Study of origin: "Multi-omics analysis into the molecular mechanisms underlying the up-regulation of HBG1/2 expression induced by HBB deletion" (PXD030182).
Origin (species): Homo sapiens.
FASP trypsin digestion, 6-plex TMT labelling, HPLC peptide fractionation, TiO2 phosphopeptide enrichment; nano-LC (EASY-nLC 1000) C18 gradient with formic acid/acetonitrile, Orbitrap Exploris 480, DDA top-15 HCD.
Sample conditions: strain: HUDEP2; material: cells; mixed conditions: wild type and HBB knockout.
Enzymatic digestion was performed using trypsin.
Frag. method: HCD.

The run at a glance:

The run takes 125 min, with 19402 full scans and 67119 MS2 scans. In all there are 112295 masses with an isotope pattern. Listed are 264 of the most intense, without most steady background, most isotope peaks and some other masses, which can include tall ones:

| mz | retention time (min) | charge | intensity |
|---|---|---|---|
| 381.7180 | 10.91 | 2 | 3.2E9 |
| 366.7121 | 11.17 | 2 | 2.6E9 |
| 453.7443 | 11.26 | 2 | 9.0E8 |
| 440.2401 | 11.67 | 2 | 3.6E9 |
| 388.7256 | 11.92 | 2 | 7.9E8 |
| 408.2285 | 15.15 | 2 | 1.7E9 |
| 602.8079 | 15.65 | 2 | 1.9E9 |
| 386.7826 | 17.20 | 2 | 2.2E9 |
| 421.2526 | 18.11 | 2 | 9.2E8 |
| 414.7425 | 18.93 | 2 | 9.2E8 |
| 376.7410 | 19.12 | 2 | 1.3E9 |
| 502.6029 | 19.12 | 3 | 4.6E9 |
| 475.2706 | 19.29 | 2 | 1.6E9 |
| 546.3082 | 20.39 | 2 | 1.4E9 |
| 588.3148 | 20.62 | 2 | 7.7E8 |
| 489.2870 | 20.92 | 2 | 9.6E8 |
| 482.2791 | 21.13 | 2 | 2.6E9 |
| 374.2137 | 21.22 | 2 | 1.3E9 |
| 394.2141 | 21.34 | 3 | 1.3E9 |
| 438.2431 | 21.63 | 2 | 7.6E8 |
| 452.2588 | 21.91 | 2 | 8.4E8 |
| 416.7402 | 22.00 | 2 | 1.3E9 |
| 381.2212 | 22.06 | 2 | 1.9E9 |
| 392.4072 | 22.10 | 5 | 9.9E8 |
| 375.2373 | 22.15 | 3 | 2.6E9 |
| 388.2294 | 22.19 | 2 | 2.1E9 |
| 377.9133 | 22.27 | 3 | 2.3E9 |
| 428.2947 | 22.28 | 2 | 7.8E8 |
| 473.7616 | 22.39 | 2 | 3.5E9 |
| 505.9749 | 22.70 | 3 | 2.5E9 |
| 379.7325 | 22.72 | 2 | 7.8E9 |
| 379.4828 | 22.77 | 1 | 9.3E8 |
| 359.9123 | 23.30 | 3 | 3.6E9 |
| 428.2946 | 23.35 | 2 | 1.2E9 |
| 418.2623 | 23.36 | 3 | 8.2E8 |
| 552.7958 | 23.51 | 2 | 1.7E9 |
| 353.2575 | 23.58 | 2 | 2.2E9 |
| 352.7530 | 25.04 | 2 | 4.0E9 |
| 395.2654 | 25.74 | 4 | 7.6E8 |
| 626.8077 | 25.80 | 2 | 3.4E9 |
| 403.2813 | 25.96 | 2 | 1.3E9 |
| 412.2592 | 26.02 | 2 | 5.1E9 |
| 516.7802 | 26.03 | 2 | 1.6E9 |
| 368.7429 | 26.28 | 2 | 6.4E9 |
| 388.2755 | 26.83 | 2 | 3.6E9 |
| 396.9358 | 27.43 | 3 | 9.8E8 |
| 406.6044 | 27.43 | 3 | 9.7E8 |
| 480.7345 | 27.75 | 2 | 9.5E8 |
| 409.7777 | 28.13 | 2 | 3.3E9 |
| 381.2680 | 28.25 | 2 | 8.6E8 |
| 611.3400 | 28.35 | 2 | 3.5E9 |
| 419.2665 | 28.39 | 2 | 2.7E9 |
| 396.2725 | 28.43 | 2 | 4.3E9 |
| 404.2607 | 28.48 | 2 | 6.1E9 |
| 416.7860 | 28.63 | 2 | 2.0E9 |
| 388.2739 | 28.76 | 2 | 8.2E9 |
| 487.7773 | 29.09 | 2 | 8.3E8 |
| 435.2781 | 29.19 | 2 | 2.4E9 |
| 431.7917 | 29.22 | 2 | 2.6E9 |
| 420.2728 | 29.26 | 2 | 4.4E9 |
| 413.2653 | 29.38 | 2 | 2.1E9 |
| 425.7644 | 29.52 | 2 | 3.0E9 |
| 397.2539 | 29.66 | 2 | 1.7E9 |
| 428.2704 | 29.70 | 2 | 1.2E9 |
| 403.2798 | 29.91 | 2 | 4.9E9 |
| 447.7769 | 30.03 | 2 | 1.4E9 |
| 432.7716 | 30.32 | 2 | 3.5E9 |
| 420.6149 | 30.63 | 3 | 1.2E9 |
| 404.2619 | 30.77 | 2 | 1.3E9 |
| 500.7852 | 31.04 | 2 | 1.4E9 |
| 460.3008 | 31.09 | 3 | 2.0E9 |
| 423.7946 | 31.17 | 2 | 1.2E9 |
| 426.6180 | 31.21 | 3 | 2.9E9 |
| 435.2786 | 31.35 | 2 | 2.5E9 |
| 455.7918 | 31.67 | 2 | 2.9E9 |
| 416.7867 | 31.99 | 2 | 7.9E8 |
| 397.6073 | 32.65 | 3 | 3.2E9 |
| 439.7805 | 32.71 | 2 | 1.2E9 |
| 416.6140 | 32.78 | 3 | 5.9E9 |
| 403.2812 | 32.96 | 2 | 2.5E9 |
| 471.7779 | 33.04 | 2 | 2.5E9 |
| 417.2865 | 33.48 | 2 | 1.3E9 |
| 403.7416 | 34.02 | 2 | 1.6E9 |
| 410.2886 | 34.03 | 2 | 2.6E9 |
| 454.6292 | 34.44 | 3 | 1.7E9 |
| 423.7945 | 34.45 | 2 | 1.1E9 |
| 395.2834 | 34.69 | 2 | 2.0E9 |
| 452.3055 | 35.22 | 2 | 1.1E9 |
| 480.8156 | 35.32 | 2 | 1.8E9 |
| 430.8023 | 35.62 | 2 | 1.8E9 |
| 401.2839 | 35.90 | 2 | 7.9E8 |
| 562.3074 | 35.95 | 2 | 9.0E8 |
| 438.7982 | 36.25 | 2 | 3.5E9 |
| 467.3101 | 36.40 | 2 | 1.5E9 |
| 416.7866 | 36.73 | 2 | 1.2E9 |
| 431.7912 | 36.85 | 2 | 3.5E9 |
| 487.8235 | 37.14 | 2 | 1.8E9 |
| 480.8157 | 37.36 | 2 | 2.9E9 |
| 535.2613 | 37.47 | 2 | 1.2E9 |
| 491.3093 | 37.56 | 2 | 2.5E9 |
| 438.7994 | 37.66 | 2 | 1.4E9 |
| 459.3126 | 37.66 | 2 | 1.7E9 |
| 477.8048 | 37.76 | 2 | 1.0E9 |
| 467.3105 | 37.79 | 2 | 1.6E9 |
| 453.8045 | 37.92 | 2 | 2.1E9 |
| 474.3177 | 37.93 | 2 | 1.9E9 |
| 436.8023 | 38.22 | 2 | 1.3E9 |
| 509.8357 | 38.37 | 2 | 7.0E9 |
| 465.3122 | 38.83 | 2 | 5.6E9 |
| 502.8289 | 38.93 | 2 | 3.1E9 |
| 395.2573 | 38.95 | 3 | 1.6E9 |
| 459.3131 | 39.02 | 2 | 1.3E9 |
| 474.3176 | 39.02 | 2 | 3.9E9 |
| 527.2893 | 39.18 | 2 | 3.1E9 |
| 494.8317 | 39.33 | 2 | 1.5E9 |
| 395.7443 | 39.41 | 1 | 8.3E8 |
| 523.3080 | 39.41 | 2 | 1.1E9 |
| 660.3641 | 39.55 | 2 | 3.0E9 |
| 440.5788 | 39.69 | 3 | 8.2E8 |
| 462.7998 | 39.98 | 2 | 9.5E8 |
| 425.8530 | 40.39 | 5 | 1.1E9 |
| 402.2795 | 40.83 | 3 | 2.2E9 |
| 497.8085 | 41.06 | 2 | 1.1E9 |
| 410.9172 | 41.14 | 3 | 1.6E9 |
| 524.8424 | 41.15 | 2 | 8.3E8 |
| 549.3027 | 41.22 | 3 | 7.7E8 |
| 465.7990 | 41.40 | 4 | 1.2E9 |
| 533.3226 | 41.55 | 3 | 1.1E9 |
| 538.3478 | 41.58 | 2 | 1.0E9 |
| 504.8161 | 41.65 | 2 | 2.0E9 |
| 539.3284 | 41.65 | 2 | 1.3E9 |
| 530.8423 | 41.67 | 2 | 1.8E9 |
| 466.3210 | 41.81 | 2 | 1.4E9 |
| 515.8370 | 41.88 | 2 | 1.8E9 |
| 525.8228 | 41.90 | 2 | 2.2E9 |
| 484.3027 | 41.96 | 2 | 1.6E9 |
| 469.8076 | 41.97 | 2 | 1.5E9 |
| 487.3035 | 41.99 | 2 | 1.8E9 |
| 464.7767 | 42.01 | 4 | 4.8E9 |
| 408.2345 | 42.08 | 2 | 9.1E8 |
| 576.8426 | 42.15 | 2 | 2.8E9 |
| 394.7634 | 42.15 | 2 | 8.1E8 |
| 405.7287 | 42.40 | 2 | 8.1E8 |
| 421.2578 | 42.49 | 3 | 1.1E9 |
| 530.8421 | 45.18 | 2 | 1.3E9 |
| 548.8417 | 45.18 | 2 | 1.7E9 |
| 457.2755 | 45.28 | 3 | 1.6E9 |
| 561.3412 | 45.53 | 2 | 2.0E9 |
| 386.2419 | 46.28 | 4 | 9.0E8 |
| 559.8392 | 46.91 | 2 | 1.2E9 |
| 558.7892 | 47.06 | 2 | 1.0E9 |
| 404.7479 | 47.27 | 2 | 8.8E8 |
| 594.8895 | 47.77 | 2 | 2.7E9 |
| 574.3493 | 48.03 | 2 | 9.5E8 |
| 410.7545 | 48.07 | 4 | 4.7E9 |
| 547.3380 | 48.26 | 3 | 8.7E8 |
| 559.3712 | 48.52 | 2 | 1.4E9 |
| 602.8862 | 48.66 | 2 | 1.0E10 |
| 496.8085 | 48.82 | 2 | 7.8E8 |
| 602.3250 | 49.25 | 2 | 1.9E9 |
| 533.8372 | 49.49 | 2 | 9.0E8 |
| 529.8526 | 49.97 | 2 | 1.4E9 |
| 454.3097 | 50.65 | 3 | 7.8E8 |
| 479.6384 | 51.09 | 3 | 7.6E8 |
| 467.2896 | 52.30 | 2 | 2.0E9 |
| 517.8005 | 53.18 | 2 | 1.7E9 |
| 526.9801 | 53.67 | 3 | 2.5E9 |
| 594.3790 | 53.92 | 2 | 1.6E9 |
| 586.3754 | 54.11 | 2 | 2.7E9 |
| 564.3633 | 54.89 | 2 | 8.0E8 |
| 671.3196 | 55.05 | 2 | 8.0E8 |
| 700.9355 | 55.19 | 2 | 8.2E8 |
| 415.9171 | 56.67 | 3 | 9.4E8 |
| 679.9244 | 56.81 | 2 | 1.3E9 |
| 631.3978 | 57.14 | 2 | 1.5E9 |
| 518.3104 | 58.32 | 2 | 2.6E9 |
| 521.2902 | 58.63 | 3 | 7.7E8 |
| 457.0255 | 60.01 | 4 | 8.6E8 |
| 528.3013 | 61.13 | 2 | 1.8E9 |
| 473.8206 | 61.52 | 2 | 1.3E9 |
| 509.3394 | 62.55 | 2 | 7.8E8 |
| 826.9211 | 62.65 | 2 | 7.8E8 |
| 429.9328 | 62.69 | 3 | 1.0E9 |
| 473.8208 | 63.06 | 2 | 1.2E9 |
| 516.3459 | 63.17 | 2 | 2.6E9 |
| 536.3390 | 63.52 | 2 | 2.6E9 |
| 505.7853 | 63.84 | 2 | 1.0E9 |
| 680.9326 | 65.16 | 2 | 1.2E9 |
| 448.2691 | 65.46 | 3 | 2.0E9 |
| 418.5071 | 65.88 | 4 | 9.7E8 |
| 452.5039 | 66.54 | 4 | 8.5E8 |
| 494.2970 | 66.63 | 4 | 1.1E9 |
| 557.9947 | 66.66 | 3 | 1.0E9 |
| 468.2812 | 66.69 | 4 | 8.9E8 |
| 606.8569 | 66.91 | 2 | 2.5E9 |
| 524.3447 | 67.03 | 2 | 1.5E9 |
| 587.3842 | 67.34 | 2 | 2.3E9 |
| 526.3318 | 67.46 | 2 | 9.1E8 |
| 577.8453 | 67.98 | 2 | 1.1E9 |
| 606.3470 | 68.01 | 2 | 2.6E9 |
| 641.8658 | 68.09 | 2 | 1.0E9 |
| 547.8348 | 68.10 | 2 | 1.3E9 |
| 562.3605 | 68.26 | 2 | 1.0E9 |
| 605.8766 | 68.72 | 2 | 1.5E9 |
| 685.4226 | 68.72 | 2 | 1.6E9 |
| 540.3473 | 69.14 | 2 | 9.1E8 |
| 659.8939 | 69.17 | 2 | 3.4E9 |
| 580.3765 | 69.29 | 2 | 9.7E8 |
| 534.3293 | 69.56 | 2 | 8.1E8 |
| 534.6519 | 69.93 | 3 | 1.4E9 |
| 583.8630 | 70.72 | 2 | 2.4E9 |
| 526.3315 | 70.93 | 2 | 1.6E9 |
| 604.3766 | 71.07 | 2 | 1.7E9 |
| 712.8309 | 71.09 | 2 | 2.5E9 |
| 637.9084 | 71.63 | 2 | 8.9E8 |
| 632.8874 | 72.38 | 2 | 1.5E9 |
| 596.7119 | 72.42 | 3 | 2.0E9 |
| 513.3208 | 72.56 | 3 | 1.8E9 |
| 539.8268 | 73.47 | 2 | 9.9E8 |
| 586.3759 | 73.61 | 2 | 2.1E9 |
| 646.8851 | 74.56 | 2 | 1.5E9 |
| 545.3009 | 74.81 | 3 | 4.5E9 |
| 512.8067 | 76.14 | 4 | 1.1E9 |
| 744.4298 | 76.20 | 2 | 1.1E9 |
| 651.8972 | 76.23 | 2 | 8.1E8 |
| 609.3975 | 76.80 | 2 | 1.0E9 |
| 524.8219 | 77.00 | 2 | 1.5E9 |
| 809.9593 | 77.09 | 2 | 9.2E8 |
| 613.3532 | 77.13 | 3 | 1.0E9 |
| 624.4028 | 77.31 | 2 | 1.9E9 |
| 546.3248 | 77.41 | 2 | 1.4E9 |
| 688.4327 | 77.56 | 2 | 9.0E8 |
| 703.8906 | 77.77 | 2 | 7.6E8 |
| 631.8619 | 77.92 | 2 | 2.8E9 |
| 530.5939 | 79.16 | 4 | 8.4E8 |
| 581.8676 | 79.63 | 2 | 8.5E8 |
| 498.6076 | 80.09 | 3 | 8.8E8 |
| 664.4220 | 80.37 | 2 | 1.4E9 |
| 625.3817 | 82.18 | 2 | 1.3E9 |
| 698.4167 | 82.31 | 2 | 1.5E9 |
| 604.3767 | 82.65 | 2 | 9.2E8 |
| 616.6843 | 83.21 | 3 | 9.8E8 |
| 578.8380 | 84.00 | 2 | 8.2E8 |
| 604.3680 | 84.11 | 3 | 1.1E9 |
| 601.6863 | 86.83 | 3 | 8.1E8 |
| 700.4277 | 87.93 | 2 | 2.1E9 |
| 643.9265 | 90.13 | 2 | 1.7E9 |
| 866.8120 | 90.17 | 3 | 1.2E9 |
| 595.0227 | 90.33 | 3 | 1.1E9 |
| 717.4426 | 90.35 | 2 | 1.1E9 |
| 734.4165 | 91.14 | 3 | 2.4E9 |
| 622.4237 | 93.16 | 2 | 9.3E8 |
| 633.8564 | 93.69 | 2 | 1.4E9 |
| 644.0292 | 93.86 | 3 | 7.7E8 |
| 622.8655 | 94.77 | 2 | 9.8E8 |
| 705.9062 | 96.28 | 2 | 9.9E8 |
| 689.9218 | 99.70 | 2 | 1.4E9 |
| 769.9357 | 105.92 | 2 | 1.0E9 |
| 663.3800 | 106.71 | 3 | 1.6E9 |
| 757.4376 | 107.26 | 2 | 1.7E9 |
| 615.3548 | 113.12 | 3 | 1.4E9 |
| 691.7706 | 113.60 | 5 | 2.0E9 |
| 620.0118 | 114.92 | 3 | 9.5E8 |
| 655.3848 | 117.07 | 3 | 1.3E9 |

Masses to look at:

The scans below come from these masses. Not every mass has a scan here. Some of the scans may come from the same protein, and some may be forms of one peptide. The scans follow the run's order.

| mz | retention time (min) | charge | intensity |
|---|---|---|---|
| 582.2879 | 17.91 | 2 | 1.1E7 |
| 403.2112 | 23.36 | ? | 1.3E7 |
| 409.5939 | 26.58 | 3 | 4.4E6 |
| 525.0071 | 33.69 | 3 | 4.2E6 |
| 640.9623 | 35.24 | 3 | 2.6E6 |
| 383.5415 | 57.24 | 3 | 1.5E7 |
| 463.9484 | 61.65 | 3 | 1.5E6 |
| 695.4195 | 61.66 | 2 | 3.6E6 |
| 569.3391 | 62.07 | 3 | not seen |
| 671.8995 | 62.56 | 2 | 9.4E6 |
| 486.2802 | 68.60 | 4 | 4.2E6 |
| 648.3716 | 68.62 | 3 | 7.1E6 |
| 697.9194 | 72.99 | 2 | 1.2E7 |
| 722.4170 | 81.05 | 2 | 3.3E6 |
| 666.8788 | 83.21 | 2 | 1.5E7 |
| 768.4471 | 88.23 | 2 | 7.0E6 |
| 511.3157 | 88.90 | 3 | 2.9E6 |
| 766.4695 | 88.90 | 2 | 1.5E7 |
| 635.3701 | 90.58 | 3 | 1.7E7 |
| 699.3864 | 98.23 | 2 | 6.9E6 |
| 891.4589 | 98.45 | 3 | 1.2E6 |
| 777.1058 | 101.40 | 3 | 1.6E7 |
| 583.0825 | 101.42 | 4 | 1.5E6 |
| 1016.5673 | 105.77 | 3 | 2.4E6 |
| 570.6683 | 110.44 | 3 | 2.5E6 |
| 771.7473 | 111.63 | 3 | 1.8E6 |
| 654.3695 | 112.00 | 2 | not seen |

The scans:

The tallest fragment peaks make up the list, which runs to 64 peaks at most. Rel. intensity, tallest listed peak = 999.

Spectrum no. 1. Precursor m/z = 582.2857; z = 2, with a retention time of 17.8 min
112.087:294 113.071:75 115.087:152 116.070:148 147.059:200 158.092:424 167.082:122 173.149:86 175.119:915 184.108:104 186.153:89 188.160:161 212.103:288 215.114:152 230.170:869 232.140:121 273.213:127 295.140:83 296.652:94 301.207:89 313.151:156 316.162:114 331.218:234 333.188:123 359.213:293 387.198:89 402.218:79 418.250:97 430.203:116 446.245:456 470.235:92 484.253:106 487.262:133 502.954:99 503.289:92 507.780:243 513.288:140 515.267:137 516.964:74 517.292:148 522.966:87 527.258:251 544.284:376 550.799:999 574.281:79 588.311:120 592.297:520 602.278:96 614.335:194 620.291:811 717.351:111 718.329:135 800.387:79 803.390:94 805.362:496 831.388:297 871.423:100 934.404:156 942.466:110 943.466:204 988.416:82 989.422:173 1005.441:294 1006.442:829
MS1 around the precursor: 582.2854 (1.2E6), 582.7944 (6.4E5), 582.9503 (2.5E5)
Hits:
* [+229.1629]-ESC[+71.0371]PNTGR	high
From: Histone-lysine N-methyltransferase NSD2 (NSD2, O96028)
Identified fragments: 112.087 -> imm R-NH3, 158.092 -> y1-NH3, 175.119 -> y1, 184.108 -> internal PN-CO, 212.103 -> internal PN, 215.114 -> y2-NH3, 230.170 -> intact tag, 232.140 -> y2, 295.140 -> internal PNT-H2O, 313.151 -> internal PNT, 316.162 -> y3-NH3, 331.218 -> a1, 333.188 -> y3, 359.213 -> b1, 418.250 -> a2, 430.203 -> y4-NH3, 446.245 -> b2, 527.258 -> y5-NH3, 544.284 -> y5, 592.297 -> a3, 602.278 -> b3-H2O, 620.291 -> b3, 717.351 -> b4, 718.329 -> y6, 803.390 -> a5, 805.362 -> y7, 831.388 -> b5

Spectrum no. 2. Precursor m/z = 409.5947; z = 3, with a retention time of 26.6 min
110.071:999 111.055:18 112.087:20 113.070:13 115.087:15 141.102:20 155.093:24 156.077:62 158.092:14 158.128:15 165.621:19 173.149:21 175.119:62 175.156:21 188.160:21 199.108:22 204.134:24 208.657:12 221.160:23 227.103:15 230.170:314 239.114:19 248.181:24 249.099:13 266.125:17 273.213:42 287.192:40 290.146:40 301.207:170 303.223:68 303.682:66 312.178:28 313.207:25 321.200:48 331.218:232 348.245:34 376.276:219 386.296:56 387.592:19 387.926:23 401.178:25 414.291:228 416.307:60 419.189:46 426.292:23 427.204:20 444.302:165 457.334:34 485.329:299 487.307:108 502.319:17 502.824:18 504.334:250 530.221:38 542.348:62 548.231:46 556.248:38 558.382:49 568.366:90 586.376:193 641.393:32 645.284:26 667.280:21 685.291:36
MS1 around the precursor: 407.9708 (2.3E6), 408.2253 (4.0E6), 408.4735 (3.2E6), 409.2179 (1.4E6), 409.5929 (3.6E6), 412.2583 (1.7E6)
Hits:
* [+229.1629]-AIATHQK[+229.1629]	very high
From: Rapamycin-insensitive companion of mTOR (RICTOR, Q6R327)
Identified fragments: 110.071 -> imm H, 230.170 -> intact tag, 239.114 -> internal TH, 266.125 -> internal HQ, 273.213 -> a1, 301.207 -> b1, 321.200 -> y3^2, 376.276 -> y1, 386.296 -> a2, 414.291 -> b2, 457.334 -> a3, 485.329 -> b3, 487.307 -> y2-NH3, 504.334 -> y2, 558.382 -> a4, 568.366 -> b4-H2O, 586.376 -> b4, 641.393 -> y3

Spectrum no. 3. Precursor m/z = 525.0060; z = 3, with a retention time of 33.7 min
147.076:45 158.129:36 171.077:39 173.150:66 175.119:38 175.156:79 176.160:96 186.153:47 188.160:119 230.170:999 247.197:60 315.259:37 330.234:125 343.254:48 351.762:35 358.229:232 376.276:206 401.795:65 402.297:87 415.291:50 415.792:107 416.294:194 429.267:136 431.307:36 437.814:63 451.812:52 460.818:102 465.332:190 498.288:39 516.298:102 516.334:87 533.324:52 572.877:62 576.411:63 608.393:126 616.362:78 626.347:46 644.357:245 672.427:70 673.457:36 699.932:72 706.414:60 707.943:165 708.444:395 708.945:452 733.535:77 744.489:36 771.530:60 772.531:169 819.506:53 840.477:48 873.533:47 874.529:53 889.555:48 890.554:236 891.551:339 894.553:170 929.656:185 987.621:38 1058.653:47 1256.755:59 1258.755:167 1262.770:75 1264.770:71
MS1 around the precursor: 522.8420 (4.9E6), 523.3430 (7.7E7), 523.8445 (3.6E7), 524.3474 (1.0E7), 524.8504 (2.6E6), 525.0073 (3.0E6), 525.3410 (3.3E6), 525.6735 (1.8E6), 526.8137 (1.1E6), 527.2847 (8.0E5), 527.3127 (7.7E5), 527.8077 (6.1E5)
Hits:
* [+229.1629]-QASQPVK[+229.1629]K[+229.1629]	very high
From: WD repeat-containing protein 41 (WDR41, Q9HAD4)
Identified fragments: 230.170 -> intact tag, 330.234 -> a1, 358.229 -> b1, 376.276 -> y1, 429.267 -> b2, 465.332 -> y4^2, 498.288 -> b3-H2O, 516.298 -> b3, 572.877 -> y6^2, 608.393 -> y7^2, 616.362 -> a4, 626.347 -> b4-H2O, 644.357 -> b4, 733.535 -> y2, 840.477 -> b6, 929.656 -> y4

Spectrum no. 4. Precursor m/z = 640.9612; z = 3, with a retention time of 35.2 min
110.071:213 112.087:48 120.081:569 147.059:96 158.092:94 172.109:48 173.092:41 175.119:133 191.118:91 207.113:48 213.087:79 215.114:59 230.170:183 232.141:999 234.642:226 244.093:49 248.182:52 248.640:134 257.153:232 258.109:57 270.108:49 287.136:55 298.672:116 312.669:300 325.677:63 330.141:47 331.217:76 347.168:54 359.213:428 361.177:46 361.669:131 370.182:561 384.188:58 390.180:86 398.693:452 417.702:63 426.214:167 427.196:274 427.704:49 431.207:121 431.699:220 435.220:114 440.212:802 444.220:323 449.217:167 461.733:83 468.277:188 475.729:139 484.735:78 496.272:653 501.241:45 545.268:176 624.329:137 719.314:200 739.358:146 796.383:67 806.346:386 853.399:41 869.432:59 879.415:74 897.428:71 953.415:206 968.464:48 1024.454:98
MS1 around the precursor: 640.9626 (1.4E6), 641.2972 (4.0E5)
Hits:
* [+229.1629]-EHQDGTAFSC[+71.0371]TPDGR	high
From: Histone-lysine N-methyltransferase NSD2 (NSD2, O96028)
Identified fragments: 110.071 -> imm H, 112.087 -> imm R-NH3, 120.081 -> imm F, 158.092 -> y1-NH3, 173.092 -> internal TA, 175.119 -> y1, 213.087 -> internal PD, 215.114 -> y2-NH3, 230.170 -> intact tag, 232.141 -> y2, 244.093 -> internal QD, 248.640 -> b2^2, 270.108 -> internal PDG, 312.669 -> b3^2, 330.141 -> y3-NH3, 331.217 -> a1, 347.168 -> y3, 359.213 -> b1, 361.177 -> b4-H2O^2, 361.669 -> b4-NH3^2, 370.182 -> b4^2, 390.180 -> b5-NH3^2, 398.693 -> b5^2, 426.214 -> y4-H2O, 427.196 -> y4-NH3, 440.212 -> b6-H2O^2, 444.220 -> y4, 449.217 -> b6^2, 468.277 -> a2, 475.729 -> b7-H2O^2, 484.735 -> b7^2, 496.272 -> b2, 545.268 -> y5, 624.329 -> b3, 719.314 -> y6, 739.358 -> b4, 796.383 -> b5, 806.346 -> y7, 869.432 -> a6, 879.415 -> b6-H2O, 897.428 -> b6, 953.415 -> y8, 968.464 -> b7, 1024.454 -> y9

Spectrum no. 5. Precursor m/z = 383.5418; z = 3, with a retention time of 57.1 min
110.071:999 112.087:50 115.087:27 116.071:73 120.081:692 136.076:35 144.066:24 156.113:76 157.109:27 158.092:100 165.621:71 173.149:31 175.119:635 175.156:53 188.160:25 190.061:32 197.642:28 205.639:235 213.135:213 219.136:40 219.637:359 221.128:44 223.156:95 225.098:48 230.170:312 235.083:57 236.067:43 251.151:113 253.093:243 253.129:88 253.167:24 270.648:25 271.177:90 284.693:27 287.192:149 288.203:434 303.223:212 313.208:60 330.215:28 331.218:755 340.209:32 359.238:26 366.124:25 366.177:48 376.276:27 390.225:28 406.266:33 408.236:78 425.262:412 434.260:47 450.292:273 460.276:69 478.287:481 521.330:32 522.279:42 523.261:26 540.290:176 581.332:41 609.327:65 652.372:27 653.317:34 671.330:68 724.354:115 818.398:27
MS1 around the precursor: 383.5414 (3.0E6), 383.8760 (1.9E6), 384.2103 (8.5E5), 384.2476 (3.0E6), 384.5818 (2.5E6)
Hits:
* [+229.1629]-TFMDHLR	very high
From: E3 ubiquitin-protein ligase UBR2 (UBR2, Q8IWV8)
Identified fragments: 110.071 -> imm H, 112.087 -> imm R-NH3, 120.081 -> imm F, 157.109 -> y1-H2O, 158.092 -> y1-NH3, 175.119 -> y1, 213.135 -> y3^2, 223.156 -> internal HL-CO, 225.098 -> internal DH-CO, 230.170 -> intact tag, 251.151 -> internal HL, 253.093 -> internal DH, 270.648 -> y4^2, 271.177 -> y2-NH3, 288.203 -> y2, 303.223 -> a1, 331.218 -> b1, 366.177 -> internal DHL, 408.236 -> y3-NH3, 425.262 -> y3, 450.292 -> a2, 460.276 -> b2-H2O, 478.287 -> b2, 522.279 -> y4-H2O, 523.261 -> y4-NH3, 540.290 -> y4, 581.332 -> a3, 609.327 -> b3, 653.317 -> y5-H2O, 671.330 -> y5, 724.354 -> b4, 818.398 -> y6

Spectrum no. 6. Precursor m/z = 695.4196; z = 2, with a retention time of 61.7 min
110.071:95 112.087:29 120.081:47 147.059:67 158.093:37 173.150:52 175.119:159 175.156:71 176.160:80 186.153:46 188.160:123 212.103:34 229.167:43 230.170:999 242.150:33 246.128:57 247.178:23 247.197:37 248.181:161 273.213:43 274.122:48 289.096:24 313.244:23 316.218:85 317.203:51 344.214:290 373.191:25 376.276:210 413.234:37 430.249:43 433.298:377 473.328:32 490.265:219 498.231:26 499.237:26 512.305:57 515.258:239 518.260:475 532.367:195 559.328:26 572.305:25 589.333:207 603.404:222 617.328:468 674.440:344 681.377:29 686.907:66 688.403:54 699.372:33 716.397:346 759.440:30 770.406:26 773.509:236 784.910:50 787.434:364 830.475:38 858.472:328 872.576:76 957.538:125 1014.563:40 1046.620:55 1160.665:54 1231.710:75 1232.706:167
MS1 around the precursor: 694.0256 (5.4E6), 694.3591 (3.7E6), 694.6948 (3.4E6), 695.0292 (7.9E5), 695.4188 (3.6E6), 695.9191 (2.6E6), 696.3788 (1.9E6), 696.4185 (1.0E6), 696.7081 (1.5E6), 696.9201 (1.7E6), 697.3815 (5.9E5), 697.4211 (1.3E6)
Hits:
* [+229.1629]-NC[+71.0371]VVAAVGK[+229.1629]	high
From: WD repeat-containing protein 41 (WDR41, Q9HAD4)
Identified fragments: 230.170 -> intact tag, 242.150 -> internal VAA, 246.128 -> internal C[+71.0371]V-CO, 274.122 -> internal C[+71.0371]V, 316.218 -> a1, 344.214 -> b1, 373.191 -> internal C[+71.0371]VV, 376.276 -> y1, 433.298 -> y2, 490.265 -> a2, 518.260 -> b2, 532.367 -> y3, 589.333 -> a3, 603.404 -> y4, 617.328 -> b3, 674.440 -> y5, 686.907 -> prec-NH3^2, 688.403 -> a4, 699.372 -> b4-NH3, 716.397 -> b4, 759.440 -> a5, 770.406 -> b5-NH3, 773.509 -> y6, 787.434 -> b5, 830.475 -> a6, 858.472 -> b6, 872.576 -> y7, 957.538 -> b7, 1014.563 -> b8, 1046.620 -> y8

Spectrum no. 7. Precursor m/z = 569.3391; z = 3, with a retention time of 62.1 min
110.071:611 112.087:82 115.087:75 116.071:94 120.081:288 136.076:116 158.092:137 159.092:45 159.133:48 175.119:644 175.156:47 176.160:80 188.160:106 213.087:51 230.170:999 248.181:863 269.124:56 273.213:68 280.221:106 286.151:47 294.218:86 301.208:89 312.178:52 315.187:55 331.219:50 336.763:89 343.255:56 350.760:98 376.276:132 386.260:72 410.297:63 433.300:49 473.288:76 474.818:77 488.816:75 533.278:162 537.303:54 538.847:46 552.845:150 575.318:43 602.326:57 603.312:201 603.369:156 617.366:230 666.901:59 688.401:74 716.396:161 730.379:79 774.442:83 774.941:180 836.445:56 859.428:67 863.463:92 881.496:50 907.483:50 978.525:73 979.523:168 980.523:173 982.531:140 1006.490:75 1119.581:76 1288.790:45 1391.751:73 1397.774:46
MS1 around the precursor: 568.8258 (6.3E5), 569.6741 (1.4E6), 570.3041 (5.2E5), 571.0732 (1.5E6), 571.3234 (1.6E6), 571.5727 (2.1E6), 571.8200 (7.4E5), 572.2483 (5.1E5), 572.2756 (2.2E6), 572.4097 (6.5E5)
Hits:
* [+229.1629]-K[+229.1629]LFEQEVAQR	very high
From: Histone-lysine N-methyltransferase SETD2 (SETD2, Q9BYW2)
Identified fragments: 112.087 -> imm R-NH3, 120.081 -> imm F, 158.092 -> y1-NH3, 175.119 -> y1, 230.170 -> intact tag, 286.151 -> y2-NH3, 294.218 -> b1^2, 350.760 -> b2^2, 473.288 -> y4, 488.816 -> b4^2, 552.845 -> b5^2, 602.326 -> y5, 617.366 -> b6^2, 666.901 -> b7^2, 730.379 -> y6, 859.428 -> y7, 1006.490 -> y8, 1119.581 -> y9

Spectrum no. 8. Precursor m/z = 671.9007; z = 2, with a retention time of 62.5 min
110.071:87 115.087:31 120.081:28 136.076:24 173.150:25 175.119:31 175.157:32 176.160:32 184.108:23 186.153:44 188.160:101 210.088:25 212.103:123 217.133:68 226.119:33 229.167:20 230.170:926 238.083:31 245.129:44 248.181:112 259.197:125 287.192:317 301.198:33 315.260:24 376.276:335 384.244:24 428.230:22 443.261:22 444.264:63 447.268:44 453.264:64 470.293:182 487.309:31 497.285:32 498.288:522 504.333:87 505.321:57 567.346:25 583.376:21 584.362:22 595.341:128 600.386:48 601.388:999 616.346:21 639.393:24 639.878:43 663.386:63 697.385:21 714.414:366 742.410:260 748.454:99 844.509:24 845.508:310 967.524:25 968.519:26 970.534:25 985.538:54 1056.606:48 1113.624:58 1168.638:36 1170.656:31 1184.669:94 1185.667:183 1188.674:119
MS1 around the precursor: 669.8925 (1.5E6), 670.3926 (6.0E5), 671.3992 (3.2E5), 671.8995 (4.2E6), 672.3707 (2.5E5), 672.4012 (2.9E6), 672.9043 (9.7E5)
Hits:
* [+229.1629]-GPNPFPQK[+229.1629]	very high
From: E3 ubiquitin-protein ligase UBR2 (UBR2, Q8IWV8)
Identified fragments: 120.081 -> imm F, 184.108 -> internal PN-CO, 212.103 -> internal PN, 217.133 -> internal PF-CO, 226.119 -> internal PQ, 230.170 -> intact tag, 245.129 -> internal PF, 259.197 -> a1, 287.192 -> b1, 376.276 -> y1, 384.244 -> b2, 470.293 -> a3, 487.309 -> y2-NH3, 498.288 -> b3, 504.333 -> y2, 567.346 -> a4, 583.376 -> y3-H2O, 584.362 -> y3-NH3, 595.341 -> b4, 601.388 -> y3, 663.386 -> prec-NH3^2, 714.414 -> a5, 742.410 -> b5, 748.454 -> y4, 845.508 -> y5, 967.524 -> b7, 968.519 -> b7 13C, 1056.606 -> y7

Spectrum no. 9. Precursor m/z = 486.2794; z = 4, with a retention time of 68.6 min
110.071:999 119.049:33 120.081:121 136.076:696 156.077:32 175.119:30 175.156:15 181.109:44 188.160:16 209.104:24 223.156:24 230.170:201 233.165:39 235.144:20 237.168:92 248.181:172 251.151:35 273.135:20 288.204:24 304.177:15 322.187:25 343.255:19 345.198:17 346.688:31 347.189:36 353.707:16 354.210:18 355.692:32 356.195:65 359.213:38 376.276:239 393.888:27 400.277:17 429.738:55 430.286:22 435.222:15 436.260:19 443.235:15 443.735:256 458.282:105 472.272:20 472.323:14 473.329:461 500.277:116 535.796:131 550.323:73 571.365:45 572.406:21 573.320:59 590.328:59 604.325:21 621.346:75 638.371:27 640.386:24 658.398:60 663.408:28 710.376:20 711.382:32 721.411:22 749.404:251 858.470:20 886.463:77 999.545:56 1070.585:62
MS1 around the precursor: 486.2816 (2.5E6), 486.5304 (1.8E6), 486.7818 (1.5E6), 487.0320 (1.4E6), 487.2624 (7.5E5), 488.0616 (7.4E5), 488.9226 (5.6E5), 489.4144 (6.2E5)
Hits:
* [+229.1629]-EVYQHLAHYVPK[+229.1629]	very high
From: E3 ubiquitin-protein ligase UBR2 (UBR2, Q8IWV8)
Identified fragments: 110.071 -> imm H, 136.076 -> imm Y, 181.109 -> internal AH-CO, 209.104 -> internal AH, 223.156 -> internal HL-CO, 230.170 -> intact tag, 237.168 -> y2^2, 251.151 -> internal HL, 322.187 -> internal HLA, 359.213 -> b1, 376.276 -> y1, 430.286 -> a2, 435.222 -> b5-NH3^2, 443.735 -> b5^2, 458.282 -> b2, 473.329 -> y2, 500.277 -> b6^2, 535.796 -> b7^2, 604.325 -> b8^2, 621.346 -> b3, 721.411 -> a4, 749.404 -> b4, 858.470 -> a5, 886.463 -> b5, 999.545 -> b6, 1070.585 -> b7

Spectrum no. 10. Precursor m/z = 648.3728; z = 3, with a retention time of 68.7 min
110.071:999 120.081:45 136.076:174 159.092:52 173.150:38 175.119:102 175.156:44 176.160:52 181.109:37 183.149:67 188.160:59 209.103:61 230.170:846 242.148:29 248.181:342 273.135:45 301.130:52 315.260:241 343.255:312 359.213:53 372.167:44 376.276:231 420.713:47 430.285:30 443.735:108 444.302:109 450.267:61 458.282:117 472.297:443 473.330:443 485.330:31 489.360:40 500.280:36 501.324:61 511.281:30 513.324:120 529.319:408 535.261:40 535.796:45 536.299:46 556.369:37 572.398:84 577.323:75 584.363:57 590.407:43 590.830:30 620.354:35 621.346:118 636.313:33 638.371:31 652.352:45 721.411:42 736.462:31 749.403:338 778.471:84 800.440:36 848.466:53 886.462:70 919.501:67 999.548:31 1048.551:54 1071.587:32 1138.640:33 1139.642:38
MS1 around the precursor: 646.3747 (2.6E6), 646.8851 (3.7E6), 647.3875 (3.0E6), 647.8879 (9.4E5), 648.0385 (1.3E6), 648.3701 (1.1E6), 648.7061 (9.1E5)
Hits:
* [+229.1629]-EVYQHLAHYVPK[+229.1629] at M+1	very high
From: E3 ubiquitin-protein ligase UBR2 (UBR2, Q8IWV8)
Identified fragments: 110.071 -> imm H, 136.076 -> imm Y, 230.170 -> intact tag, 359.213 -> b1, 372.167 -> internal AHY, 376.276 -> y1, 430.285 -> a2, 443.735 -> b5^2, 458.282 -> b2, 473.330 -> y2, 500.280 -> b6^2, 535.796 -> b7^2, 536.299 -> b7^2 13C, 572.398 -> y3, 621.346 -> b3, 721.411 -> a4, 749.403 -> b4, 886.462 -> b5, 999.548 -> b6

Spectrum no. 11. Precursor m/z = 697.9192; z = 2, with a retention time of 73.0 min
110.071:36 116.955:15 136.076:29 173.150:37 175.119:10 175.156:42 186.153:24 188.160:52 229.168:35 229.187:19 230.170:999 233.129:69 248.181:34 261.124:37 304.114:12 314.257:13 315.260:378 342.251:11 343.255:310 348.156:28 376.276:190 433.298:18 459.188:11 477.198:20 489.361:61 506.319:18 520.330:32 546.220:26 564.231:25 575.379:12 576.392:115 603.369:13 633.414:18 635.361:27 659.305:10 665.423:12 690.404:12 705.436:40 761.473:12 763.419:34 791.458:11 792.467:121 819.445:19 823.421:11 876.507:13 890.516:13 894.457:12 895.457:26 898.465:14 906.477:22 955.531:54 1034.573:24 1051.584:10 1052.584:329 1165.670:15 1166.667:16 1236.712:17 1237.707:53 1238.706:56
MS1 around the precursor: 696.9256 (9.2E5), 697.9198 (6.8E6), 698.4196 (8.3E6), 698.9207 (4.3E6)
Hits:
* [+229.1629]-IPYSESIK[+229.1629]	very high
From: E3 ubiquitin-protein ligase UBR2 (UBR2, Q8IWV8)
Identified fragments: 136.076 -> imm Y, 230.170 -> intact tag, 233.129 -> internal PY-CO, 261.124 -> internal PY, 304.114 -> internal SES, 315.260 -> a1, 343.255 -> b1, 348.156 -> internal PYS, 376.276 -> y1, 477.198 -> internal PYSE, 489.361 -> y2, 564.231 -> internal PYSES, 575.379 -> a3, 576.392 -> y3, 603.369 -> b3, 690.404 -> b4, 705.436 -> y4, 792.467 -> y5, 819.445 -> b5, 906.477 -> b6, 955.531 -> y6, 1034.573 -> y7-H2O, 1052.584 -> y7
Another precursor seems to contribute: [+229.1629]-LYEQLSGK[+229.1629]/2 at m/z 698.42, with 433.298 -> y2, 506.319 -> b2, 520.330 -> y3, 633.414 -> y4, 635.361 -> b3, 761.473 -> y5, 763.419 -> b4, 876.507 -> b5, 890.516 -> y6

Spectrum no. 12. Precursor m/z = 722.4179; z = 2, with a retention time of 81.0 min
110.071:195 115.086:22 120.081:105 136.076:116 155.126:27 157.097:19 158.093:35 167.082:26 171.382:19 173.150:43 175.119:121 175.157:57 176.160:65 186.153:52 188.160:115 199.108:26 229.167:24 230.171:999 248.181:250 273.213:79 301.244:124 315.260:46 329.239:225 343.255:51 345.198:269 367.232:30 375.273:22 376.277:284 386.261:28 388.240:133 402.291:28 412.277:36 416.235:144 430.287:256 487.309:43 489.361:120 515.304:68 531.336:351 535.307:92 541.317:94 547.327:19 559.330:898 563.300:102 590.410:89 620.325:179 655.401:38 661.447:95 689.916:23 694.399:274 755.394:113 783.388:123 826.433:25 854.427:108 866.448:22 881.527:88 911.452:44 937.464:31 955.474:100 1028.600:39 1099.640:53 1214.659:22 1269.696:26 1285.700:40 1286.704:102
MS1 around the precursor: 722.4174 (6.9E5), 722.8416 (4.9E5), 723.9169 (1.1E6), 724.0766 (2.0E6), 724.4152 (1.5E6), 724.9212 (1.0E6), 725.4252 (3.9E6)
Hits:
* [+229.1629]-DAFGYATLK[+229.1629]	very high
From: Rapamycin-insensitive companion of mTOR (RICTOR, Q6R327)
Identified fragments: 120.081 -> imm F, 136.076 -> imm Y, 230.171 -> intact tag, 345.198 -> b1, 376.277 -> y1, 388.240 -> a2, 416.235 -> b2, 489.361 -> y2, 535.307 -> a3, 541.317 -> y8-H2O^2, 563.300 -> b3, 590.410 -> y3, 620.325 -> b4, 661.447 -> y4, 755.394 -> a5, 783.388 -> b5, 826.433 -> a6, 854.427 -> b6, 881.527 -> y6, 937.464 -> b7-H2O, 955.474 -> b7, 1028.600 -> y7, 1099.640 -> y8

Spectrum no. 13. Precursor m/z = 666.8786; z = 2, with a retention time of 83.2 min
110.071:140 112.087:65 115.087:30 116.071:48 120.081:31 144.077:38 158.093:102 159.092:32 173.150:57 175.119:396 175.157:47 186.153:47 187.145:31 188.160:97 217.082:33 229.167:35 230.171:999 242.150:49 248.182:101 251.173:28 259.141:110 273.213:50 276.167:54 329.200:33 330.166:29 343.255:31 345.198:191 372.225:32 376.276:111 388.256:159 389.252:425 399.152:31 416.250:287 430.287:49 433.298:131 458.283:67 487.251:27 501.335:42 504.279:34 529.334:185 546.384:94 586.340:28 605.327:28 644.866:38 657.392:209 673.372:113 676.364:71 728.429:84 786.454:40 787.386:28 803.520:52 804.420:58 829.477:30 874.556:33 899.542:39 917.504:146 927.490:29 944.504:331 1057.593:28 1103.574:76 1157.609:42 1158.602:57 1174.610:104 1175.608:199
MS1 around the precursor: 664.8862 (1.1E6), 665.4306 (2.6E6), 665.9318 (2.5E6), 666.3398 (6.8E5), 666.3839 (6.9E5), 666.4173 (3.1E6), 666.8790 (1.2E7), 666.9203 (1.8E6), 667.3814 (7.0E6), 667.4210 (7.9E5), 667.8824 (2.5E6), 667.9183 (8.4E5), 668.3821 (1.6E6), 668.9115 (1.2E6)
Hits:
* [+229.1629]-WLQATDLTR	very high
From: E3 ubiquitin-protein ligase UBR2 (UBR2, Q8IWV8)
Identified fragments: 112.087 -> imm R-NH3, 158.093 -> y1-NH3, 159.092 -> imm W, 175.119 -> y1, 217.082 -> internal TD, 230.171 -> intact tag, 242.150 -> internal LQ, 259.141 -> y2-NH3, 276.167 -> y2, 330.166 -> internal TDL, 372.225 -> y3-NH3, 388.256 -> a1, 389.252 -> y3, 416.250 -> b1, 487.251 -> y4-NH3, 501.335 -> a2, 504.279 -> y4, 529.334 -> b2, 605.327 -> y5, 657.392 -> b3, 676.364 -> y6, 728.429 -> b4, 804.420 -> y7, 829.477 -> b5, 917.504 -> y8, 944.504 -> b6, 1057.593 -> b7

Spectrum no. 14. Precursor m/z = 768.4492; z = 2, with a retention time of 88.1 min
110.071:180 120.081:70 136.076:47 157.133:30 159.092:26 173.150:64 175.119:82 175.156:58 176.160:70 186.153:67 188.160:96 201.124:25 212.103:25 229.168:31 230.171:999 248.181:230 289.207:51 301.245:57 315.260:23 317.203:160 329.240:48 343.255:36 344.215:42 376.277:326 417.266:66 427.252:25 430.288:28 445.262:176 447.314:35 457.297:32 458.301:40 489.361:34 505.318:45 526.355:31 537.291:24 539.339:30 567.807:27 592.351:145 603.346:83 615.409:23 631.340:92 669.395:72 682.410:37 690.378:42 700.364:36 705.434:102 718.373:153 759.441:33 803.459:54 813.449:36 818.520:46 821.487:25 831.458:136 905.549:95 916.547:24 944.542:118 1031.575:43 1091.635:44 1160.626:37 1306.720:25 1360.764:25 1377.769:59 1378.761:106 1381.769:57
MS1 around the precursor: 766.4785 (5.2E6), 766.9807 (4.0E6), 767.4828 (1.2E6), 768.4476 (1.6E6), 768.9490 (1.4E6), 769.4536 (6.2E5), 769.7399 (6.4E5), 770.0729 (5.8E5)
Hits:
* [+229.1629]-SQWSLLSEK[+229.1629]	very high
From: Histone-lysine N-methyltransferase NSD2 (NSD2, O96028)
Identified fragments: 159.092 -> imm W, 201.124 -> internal SL, 230.171 -> intact tag, 289.207 -> a1, 317.203 -> b1, 344.215 -> y4-H2O^2, 376.277 -> y1, 417.266 -> a2, 427.252 -> b2-H2O, 445.262 -> b2, 505.318 -> y2, 592.351 -> y3, 603.346 -> a3, 631.340 -> b3, 690.378 -> a4, 700.364 -> b4-H2O, 705.434 -> y4, 718.373 -> b4, 759.441 -> prec-H2O^2, 803.459 -> a5, 813.449 -> b5-H2O, 818.520 -> y5, 831.458 -> b5, 905.549 -> y6, 916.547 -> a6, 944.542 -> b6, 1031.575 -> b7, 1091.635 -> y7, 1160.626 -> b8

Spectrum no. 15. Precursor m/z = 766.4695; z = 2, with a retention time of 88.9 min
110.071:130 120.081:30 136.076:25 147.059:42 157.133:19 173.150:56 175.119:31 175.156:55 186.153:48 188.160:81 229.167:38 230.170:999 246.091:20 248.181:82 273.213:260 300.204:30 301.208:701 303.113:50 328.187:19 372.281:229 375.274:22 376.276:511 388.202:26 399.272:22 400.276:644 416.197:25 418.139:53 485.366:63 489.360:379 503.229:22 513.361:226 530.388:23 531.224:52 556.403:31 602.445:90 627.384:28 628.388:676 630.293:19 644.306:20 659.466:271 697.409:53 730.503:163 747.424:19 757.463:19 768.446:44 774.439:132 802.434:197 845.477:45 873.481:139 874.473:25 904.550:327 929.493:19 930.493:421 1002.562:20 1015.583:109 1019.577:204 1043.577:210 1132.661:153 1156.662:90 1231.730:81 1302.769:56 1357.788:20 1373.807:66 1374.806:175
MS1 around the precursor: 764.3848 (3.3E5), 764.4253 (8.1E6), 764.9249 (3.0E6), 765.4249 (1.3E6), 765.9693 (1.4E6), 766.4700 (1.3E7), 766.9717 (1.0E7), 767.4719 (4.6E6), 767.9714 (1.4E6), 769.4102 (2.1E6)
Hits:
* [+229.1629]-AVIDC[+71.0371]AGILK[+229.1629]	high
From: Nuclear factor of activated T-cells, cytoplasmic 1 (NFATC1, O95644)
Identified fragments: 230.170 -> intact tag, 246.091 -> internal C[+71.0371]A, 273.213 -> a1, 301.208 -> b1, 303.113 -> internal C[+71.0371]AG, 328.187 -> internal VID, 372.281 -> a2, 376.276 -> y1, 400.276 -> b2, 416.197 -> internal C[+71.0371]AGI, 418.139 -> internal DC[+71.0371]AG, 485.366 -> a3, 489.360 -> y2, 513.361 -> b3, 602.445 -> y3, 628.388 -> b4, 659.466 -> y4, 730.503 -> y5, 757.463 -> prec-H2O^2, 774.439 -> a5, 802.434 -> b5, 904.550 -> y6, 930.493 -> b7, 1015.583 -> a8, 1019.577 -> y7, 1043.577 -> b8, 1132.661 -> y8, 1156.662 -> b9, 1231.730 -> y9

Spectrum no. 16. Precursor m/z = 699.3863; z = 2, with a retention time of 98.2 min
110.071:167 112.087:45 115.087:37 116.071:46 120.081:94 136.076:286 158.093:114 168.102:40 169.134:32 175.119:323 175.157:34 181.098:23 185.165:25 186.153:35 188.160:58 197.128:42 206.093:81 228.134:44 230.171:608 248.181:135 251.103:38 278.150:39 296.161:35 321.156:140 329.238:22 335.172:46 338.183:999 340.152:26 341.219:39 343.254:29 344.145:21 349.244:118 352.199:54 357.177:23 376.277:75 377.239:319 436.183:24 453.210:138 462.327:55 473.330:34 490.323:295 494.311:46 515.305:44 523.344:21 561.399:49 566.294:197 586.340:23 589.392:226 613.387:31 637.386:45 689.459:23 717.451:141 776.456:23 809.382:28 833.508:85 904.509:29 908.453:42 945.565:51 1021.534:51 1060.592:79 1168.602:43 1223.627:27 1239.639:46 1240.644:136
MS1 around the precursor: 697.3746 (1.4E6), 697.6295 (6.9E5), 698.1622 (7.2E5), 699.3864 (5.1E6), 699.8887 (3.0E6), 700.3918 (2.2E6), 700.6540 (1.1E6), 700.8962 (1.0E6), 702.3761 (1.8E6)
Hits:
* [+229.1629]-FLVQLDDYR	very high
From: WD repeat-containing protein 41 (WDR41, Q9HAD4)
Identified fragments: 112.087 -> imm R-NH3, 120.081 -> imm F, 136.076 -> imm Y, 158.093 -> y1-NH3, 175.119 -> y1, 228.134 -> internal VQ, 230.171 -> intact tag, 321.156 -> y2-NH3, 338.183 -> y2, 341.219 -> internal LVQ, 344.145 -> internal LDD, 349.244 -> a1, 357.177 -> internal QLD, 377.239 -> b1, 436.183 -> y3-NH3, 453.210 -> y3, 462.327 -> a2, 490.323 -> b2, 561.399 -> a3, 589.392 -> b3, 689.459 -> a4, 717.451 -> b4, 809.382 -> y6, 908.453 -> y7, 945.565 -> b6, 1021.534 -> y8, 1060.592 -> b7

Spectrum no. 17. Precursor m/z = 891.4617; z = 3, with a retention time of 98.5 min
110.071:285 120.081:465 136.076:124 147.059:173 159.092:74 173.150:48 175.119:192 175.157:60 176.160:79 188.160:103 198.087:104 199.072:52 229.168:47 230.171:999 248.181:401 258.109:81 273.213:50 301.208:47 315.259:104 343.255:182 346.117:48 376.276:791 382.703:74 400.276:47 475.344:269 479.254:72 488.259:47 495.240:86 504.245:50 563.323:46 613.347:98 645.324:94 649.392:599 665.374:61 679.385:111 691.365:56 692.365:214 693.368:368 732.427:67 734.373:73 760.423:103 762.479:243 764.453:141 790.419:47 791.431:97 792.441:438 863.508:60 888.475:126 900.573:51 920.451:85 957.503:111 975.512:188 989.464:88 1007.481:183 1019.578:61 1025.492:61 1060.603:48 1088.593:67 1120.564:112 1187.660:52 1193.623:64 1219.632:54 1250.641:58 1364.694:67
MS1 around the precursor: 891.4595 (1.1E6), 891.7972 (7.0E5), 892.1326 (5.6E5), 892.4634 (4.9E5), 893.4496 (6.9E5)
Hits: unidentified

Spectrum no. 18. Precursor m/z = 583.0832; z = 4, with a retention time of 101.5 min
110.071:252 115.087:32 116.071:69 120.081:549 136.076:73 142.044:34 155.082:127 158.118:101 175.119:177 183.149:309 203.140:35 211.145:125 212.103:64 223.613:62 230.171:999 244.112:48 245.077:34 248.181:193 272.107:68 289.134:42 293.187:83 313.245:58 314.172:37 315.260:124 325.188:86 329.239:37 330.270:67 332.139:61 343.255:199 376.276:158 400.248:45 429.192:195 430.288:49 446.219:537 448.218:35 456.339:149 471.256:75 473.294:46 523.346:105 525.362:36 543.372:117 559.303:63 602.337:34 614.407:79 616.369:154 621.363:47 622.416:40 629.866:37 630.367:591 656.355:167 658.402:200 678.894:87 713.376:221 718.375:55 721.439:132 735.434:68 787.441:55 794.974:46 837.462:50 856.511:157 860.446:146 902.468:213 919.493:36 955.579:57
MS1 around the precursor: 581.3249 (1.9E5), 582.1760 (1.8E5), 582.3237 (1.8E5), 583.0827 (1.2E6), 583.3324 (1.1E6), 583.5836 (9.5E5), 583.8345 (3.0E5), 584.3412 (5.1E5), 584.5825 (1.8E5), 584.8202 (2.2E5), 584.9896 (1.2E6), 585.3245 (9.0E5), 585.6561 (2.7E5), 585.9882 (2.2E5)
Hits:
* [+229.1629]-ILSDEDK[+229.1629]PLFGPLPC[+71.0371]R	high
From: E3 ubiquitin-protein ligase UBR2 (UBR2, Q8IWV8)
Identified fragments: 120.081 -> imm F, 155.082 -> internal GP, 175.119 -> y1, 183.149 -> internal PL-CO, 211.145 -> internal PL, 223.613 -> y3^2, 230.171 -> intact tag, 244.112 -> internal PC[+71.0371]-CO, 245.077 -> internal DE, 272.107 -> internal PC[+71.0371], 315.260 -> a1, 332.139 -> y2-NH3, 343.255 -> b1, 429.192 -> y3-NH3, 446.219 -> y3, 456.339 -> b2, 473.294 -> internal DK[+229.1629], 525.362 -> b3-H2O, 543.372 -> b3, 559.303 -> y4, 602.337 -> internal EDK[+229.1629], 621.363 -> b7-H2O^2, 630.367 -> b7^2, 656.355 -> y5, 658.402 -> b4, 678.894 -> b8^2, 713.376 -> y6, 735.434 -> b9^2, 787.441 -> b5, 860.446 -> y7, 902.468 -> b6

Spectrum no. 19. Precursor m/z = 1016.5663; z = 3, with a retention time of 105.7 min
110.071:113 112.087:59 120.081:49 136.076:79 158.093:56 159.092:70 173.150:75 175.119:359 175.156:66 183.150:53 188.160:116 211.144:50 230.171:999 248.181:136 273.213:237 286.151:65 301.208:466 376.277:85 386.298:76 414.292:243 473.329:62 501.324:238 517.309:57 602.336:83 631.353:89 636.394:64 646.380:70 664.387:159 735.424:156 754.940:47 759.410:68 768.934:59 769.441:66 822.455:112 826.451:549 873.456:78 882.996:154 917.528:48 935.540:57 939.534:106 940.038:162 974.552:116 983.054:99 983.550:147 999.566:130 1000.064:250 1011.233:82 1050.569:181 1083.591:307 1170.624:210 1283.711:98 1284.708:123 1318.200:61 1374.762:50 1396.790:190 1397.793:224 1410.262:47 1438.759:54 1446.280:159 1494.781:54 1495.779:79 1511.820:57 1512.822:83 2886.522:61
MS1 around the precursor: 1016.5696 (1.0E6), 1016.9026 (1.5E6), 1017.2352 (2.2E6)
Hits:
* [+229.1629]-ALSYASLDK[+229.1629]EDLLSPINQNTLQR	very high
From: Rapamycin-insensitive companion of mTOR (RICTOR, Q6R327)
Identified fragments: 112.087 -> imm R-NH3, 136.076 -> imm Y, 158.093 -> y1-NH3, 175.119 -> y1, 183.150 -> internal PI-CO, 211.144 -> internal PI, 230.171 -> intact tag, 273.213 -> a1, 286.151 -> y2-NH3, 301.208 -> b1, 386.298 -> a2, 414.292 -> b2, 473.329 -> a3, 501.324 -> b3, 517.309 -> y4, 602.336 -> internal DK[+229.1629]E, 631.353 -> y5, 636.394 -> a4, 646.380 -> b4-H2O, 664.387 -> b4, 735.424 -> b5, 759.410 -> y6, 768.934 -> b10^2, 769.441 -> b10^2 13C, 822.455 -> b6, 826.451 -> b11^2, 873.456 -> y7, 882.996 -> b12^2, 917.528 -> b7-H2O, 935.540 -> b7, 939.534 -> b13^2, 940.038 -> b13^2 13C, 983.054 -> b14^2, 983.550 -> b14^2 13C, 999.566 -> y15^2, 1000.064 -> y15^2 13C, 1050.569 -> b8, 1083.591 -> y9, 1170.624 -> y10, 1283.711 -> y11, 1284.708 -> y11 13C, 1396.790 -> y12, 1397.793 -> y12 13C, 1494.781 -> y13-NH3, 1495.779 -> y13-NH3 13C, 1511.820 -> y13, 1512.822 -> y13 13C

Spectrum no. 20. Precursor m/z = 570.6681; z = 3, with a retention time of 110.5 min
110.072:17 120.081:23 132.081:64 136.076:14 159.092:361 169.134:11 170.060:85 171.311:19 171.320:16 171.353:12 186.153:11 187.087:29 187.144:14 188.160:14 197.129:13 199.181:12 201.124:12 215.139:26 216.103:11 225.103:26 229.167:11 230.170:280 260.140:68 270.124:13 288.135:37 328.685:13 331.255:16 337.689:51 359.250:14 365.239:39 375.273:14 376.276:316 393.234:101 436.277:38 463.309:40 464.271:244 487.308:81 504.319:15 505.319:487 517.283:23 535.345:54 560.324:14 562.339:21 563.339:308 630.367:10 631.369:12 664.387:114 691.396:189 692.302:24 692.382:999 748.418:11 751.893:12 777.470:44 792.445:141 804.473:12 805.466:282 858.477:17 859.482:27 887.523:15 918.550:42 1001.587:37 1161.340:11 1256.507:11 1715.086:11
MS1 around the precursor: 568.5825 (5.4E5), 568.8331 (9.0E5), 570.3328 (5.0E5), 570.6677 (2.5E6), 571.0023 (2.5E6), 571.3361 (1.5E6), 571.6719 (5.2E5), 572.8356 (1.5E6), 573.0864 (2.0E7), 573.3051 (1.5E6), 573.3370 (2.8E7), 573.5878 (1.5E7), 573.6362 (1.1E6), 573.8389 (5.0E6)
Hits:
* [+229.1629]-YAVEILTWEK[+229.1629]	very high
From: E3 ubiquitin-protein ligase UBR2 (UBR2, Q8IWV8)
Identified fragments: 136.076 -> imm Y, 159.092 -> imm W, 187.144 -> internal LT-CO, 197.129 -> internal LT-H2O, 215.139 -> internal LT, 230.170 -> intact tag, 260.140 -> internal TW-CO, 270.124 -> internal TW-H2O, 288.135 -> internal TW, 337.689 -> y3-NH3^2, 359.250 -> y1-NH3, 365.239 -> a1, 376.276 -> y1, 393.234 -> b1, 436.277 -> a2, 464.271 -> b2, 487.308 -> y2-H2O, 505.319 -> y2, 535.345 -> a3, 563.339 -> b3, 664.387 -> a4, 691.396 -> y3, 692.382 -> b4, 777.470 -> a5, 792.445 -> y4, 805.466 -> b5, 887.523 -> y5-H2O, 918.550 -> b6, 1001.587 -> b7-H2O

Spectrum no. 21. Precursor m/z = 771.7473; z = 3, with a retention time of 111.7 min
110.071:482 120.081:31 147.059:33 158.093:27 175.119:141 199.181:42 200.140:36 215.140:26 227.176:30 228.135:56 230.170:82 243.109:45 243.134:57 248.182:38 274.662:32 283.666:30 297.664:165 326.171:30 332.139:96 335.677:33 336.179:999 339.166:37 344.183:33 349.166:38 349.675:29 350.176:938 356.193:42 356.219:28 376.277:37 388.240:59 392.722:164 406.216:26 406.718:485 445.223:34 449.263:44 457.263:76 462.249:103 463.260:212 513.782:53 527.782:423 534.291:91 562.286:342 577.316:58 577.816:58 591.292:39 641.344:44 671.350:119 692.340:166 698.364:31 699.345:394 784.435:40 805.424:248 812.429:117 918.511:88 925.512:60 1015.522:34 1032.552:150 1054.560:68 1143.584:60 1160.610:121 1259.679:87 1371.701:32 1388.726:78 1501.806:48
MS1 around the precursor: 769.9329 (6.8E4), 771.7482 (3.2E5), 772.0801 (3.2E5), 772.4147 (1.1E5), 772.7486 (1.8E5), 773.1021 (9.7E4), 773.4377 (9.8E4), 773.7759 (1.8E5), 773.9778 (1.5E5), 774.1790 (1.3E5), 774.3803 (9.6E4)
Hits:
* [+229.1629]-TGC[+71.0371]HLLEVQNIITELC[+71.0371]R	high
From: Rapamycin-insensitive companion of mTOR (RICTOR, Q6R327)
Identified fragments: 110.071 -> imm H, 158.093 -> y1-NH3, 175.119 -> y1, 199.181 -> internal LL-CO, 200.140 -> internal VQ-CO, 215.140 -> internal IT, 227.176 -> internal LL, 228.135 -> internal VQ, 230.170 -> intact tag, 243.109 -> internal QN, 243.134 -> internal LE, 326.171 -> internal ITE-H2O, 332.139 -> y2-NH3, 344.183 -> internal ITE, 349.166 -> y2, 350.176 -> b4^2, 356.193 -> internal QNI, 356.219 -> internal LLE, 388.240 -> b2, 406.718 -> b5^2, 445.223 -> y3-NH3, 457.263 -> internal IITE, 462.249 -> y3, 463.260 -> b6^2, 527.782 -> b7^2, 534.291 -> a3, 562.286 -> b3, 577.316 -> b8^2, 577.816 -> b8^2 13C, 591.292 -> y4, 641.344 -> b9^2, 671.350 -> a4, 692.340 -> y5, 698.364 -> b10^2, 699.345 -> b4, 784.435 -> a5, 805.424 -> y6, 812.429 -> b5, 918.511 -> y7, 925.512 -> b6, 1015.522 -> y8-NH3, 1032.552 -> y8, 1054.560 -> b7, 1143.584 -> y9-NH3, 1160.610 -> y9, 1259.679 -> y10, 1371.701 -> y11-NH3, 1388.726 -> y11, 1501.806 -> y12

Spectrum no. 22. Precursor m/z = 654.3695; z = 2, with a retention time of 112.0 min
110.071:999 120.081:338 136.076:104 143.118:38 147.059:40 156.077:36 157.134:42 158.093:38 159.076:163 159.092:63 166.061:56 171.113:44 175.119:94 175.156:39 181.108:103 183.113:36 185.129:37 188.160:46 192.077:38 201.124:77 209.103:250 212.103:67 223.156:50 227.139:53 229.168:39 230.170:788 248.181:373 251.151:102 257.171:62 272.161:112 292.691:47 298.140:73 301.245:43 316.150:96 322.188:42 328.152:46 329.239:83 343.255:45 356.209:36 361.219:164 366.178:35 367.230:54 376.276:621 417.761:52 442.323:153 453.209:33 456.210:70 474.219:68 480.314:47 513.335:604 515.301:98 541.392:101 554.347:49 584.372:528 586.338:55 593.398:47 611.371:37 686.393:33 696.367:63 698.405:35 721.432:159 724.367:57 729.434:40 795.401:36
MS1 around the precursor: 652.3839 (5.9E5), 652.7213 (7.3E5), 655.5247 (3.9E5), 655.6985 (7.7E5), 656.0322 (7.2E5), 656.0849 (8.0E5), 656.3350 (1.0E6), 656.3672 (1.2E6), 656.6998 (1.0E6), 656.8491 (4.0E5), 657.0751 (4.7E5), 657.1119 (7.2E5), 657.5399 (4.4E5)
Hits: no confident match

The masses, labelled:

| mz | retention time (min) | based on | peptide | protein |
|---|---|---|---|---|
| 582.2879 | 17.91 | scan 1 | [+229.1629]-ESC[+71.0371]PNTGR | NSD2 |
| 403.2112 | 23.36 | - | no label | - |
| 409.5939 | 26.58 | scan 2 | [+229.1629]-AIATHQK[+229.1629] | RICTOR |
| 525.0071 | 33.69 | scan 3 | [+229.1629]-QASQPVK[+229.1629]K[+229.1629] | WDR41 |
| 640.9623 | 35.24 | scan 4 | [+229.1629]-EHQDGTAFSC[+71.0371]TPDGR | NSD2 |
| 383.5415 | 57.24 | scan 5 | [+229.1629]-TFMDHLR | UBR2 |
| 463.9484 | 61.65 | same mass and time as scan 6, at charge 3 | [+229.1629]-NC[+71.0371]VVAAVGK[+229.1629] | WDR41 |
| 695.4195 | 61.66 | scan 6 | [+229.1629]-NC[+71.0371]VVAAVGK[+229.1629] | WDR41 |
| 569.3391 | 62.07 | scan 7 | [+229.1629]-K[+229.1629]LFEQEVAQR | SETD2 |
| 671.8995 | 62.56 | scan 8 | [+229.1629]-GPNPFPQK[+229.1629] | UBR2 |
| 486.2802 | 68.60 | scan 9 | [+229.1629]-EVYQHLAHYVPK[+229.1629] | UBR2 |
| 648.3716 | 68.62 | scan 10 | [+229.1629]-EVYQHLAHYVPK[+229.1629] at M+1 | UBR2 |
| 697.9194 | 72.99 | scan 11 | [+229.1629]-IPYSESIK[+229.1629] | UBR2 |
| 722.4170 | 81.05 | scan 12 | [+229.1629]-DAFGYATLK[+229.1629] | RICTOR |
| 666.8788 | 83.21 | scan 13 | [+229.1629]-WLQATDLTR | UBR2 |
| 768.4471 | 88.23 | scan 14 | [+229.1629]-SQWSLLSEK[+229.1629] | NSD2 |
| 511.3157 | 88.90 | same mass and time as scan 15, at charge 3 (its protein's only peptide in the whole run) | [+229.1629]-AVIDC[+71.0371]AGILK[+229.1629] | NFATC1 (rests on one peptide) |
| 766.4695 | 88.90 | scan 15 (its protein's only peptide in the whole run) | [+229.1629]-AVIDC[+71.0371]AGILK[+229.1629] | NFATC1 (rests on one peptide) |
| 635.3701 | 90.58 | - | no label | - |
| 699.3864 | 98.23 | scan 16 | [+229.1629]-FLVQLDDYR | WDR41 |
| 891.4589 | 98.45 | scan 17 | no label | - |
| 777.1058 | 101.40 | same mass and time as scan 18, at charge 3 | [+229.1629]-ILSDEDK[+229.1629]PLFGPLPC[+71.0371]R | UBR2 |
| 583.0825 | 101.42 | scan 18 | [+229.1629]-ILSDEDK[+229.1629]PLFGPLPC[+71.0371]R | UBR2 |
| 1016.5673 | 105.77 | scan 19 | [+229.1629]-ALSYASLDK[+229.1629]EDLLSPINQNTLQR | RICTOR |
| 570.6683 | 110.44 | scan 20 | [+229.1629]-YAVEILTWEK[+229.1629] | UBR2 |
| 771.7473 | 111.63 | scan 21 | [+229.1629]-TGC[+71.0371]HLLEVQNIITELC[+71.0371]R | RICTOR |
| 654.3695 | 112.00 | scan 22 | no label | - |

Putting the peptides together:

- Scans 1, 4 and 14: 3 peptides of Histone-lysine N-methyltransferase NSD2 (NSD2, O96028). These scans cover residues 205-212, 489-497 and 1306-1320 of its 1365 residues.
- Scans 2, 12, 19 and 21: 4 peptides of Rapamycin-insensitive companion of mTOR (RICTOR, Q6R327). These scans cover residues 501-507, 891-907, 1326-1334 and 1383-1405 of its 1708 residues.
- Scans 3, 6 and 16: 3 peptides of WD repeat-containing protein 41 (WDR41, Q9HAD4). These scans cover residues 48-56, 185-193 and 378-385 of its 459 residues.
- Scans 5, 8, 9, 10, 11, 13, 18 and 20: 7 peptides of E3 ubiquitin-protein ligase UBR2 (UBR2, Q8IWV8). These scans cover residues 28-48, 53-60, 201-210, 444-450, 1295-1302 and 1346-1361 of its 1755 residues.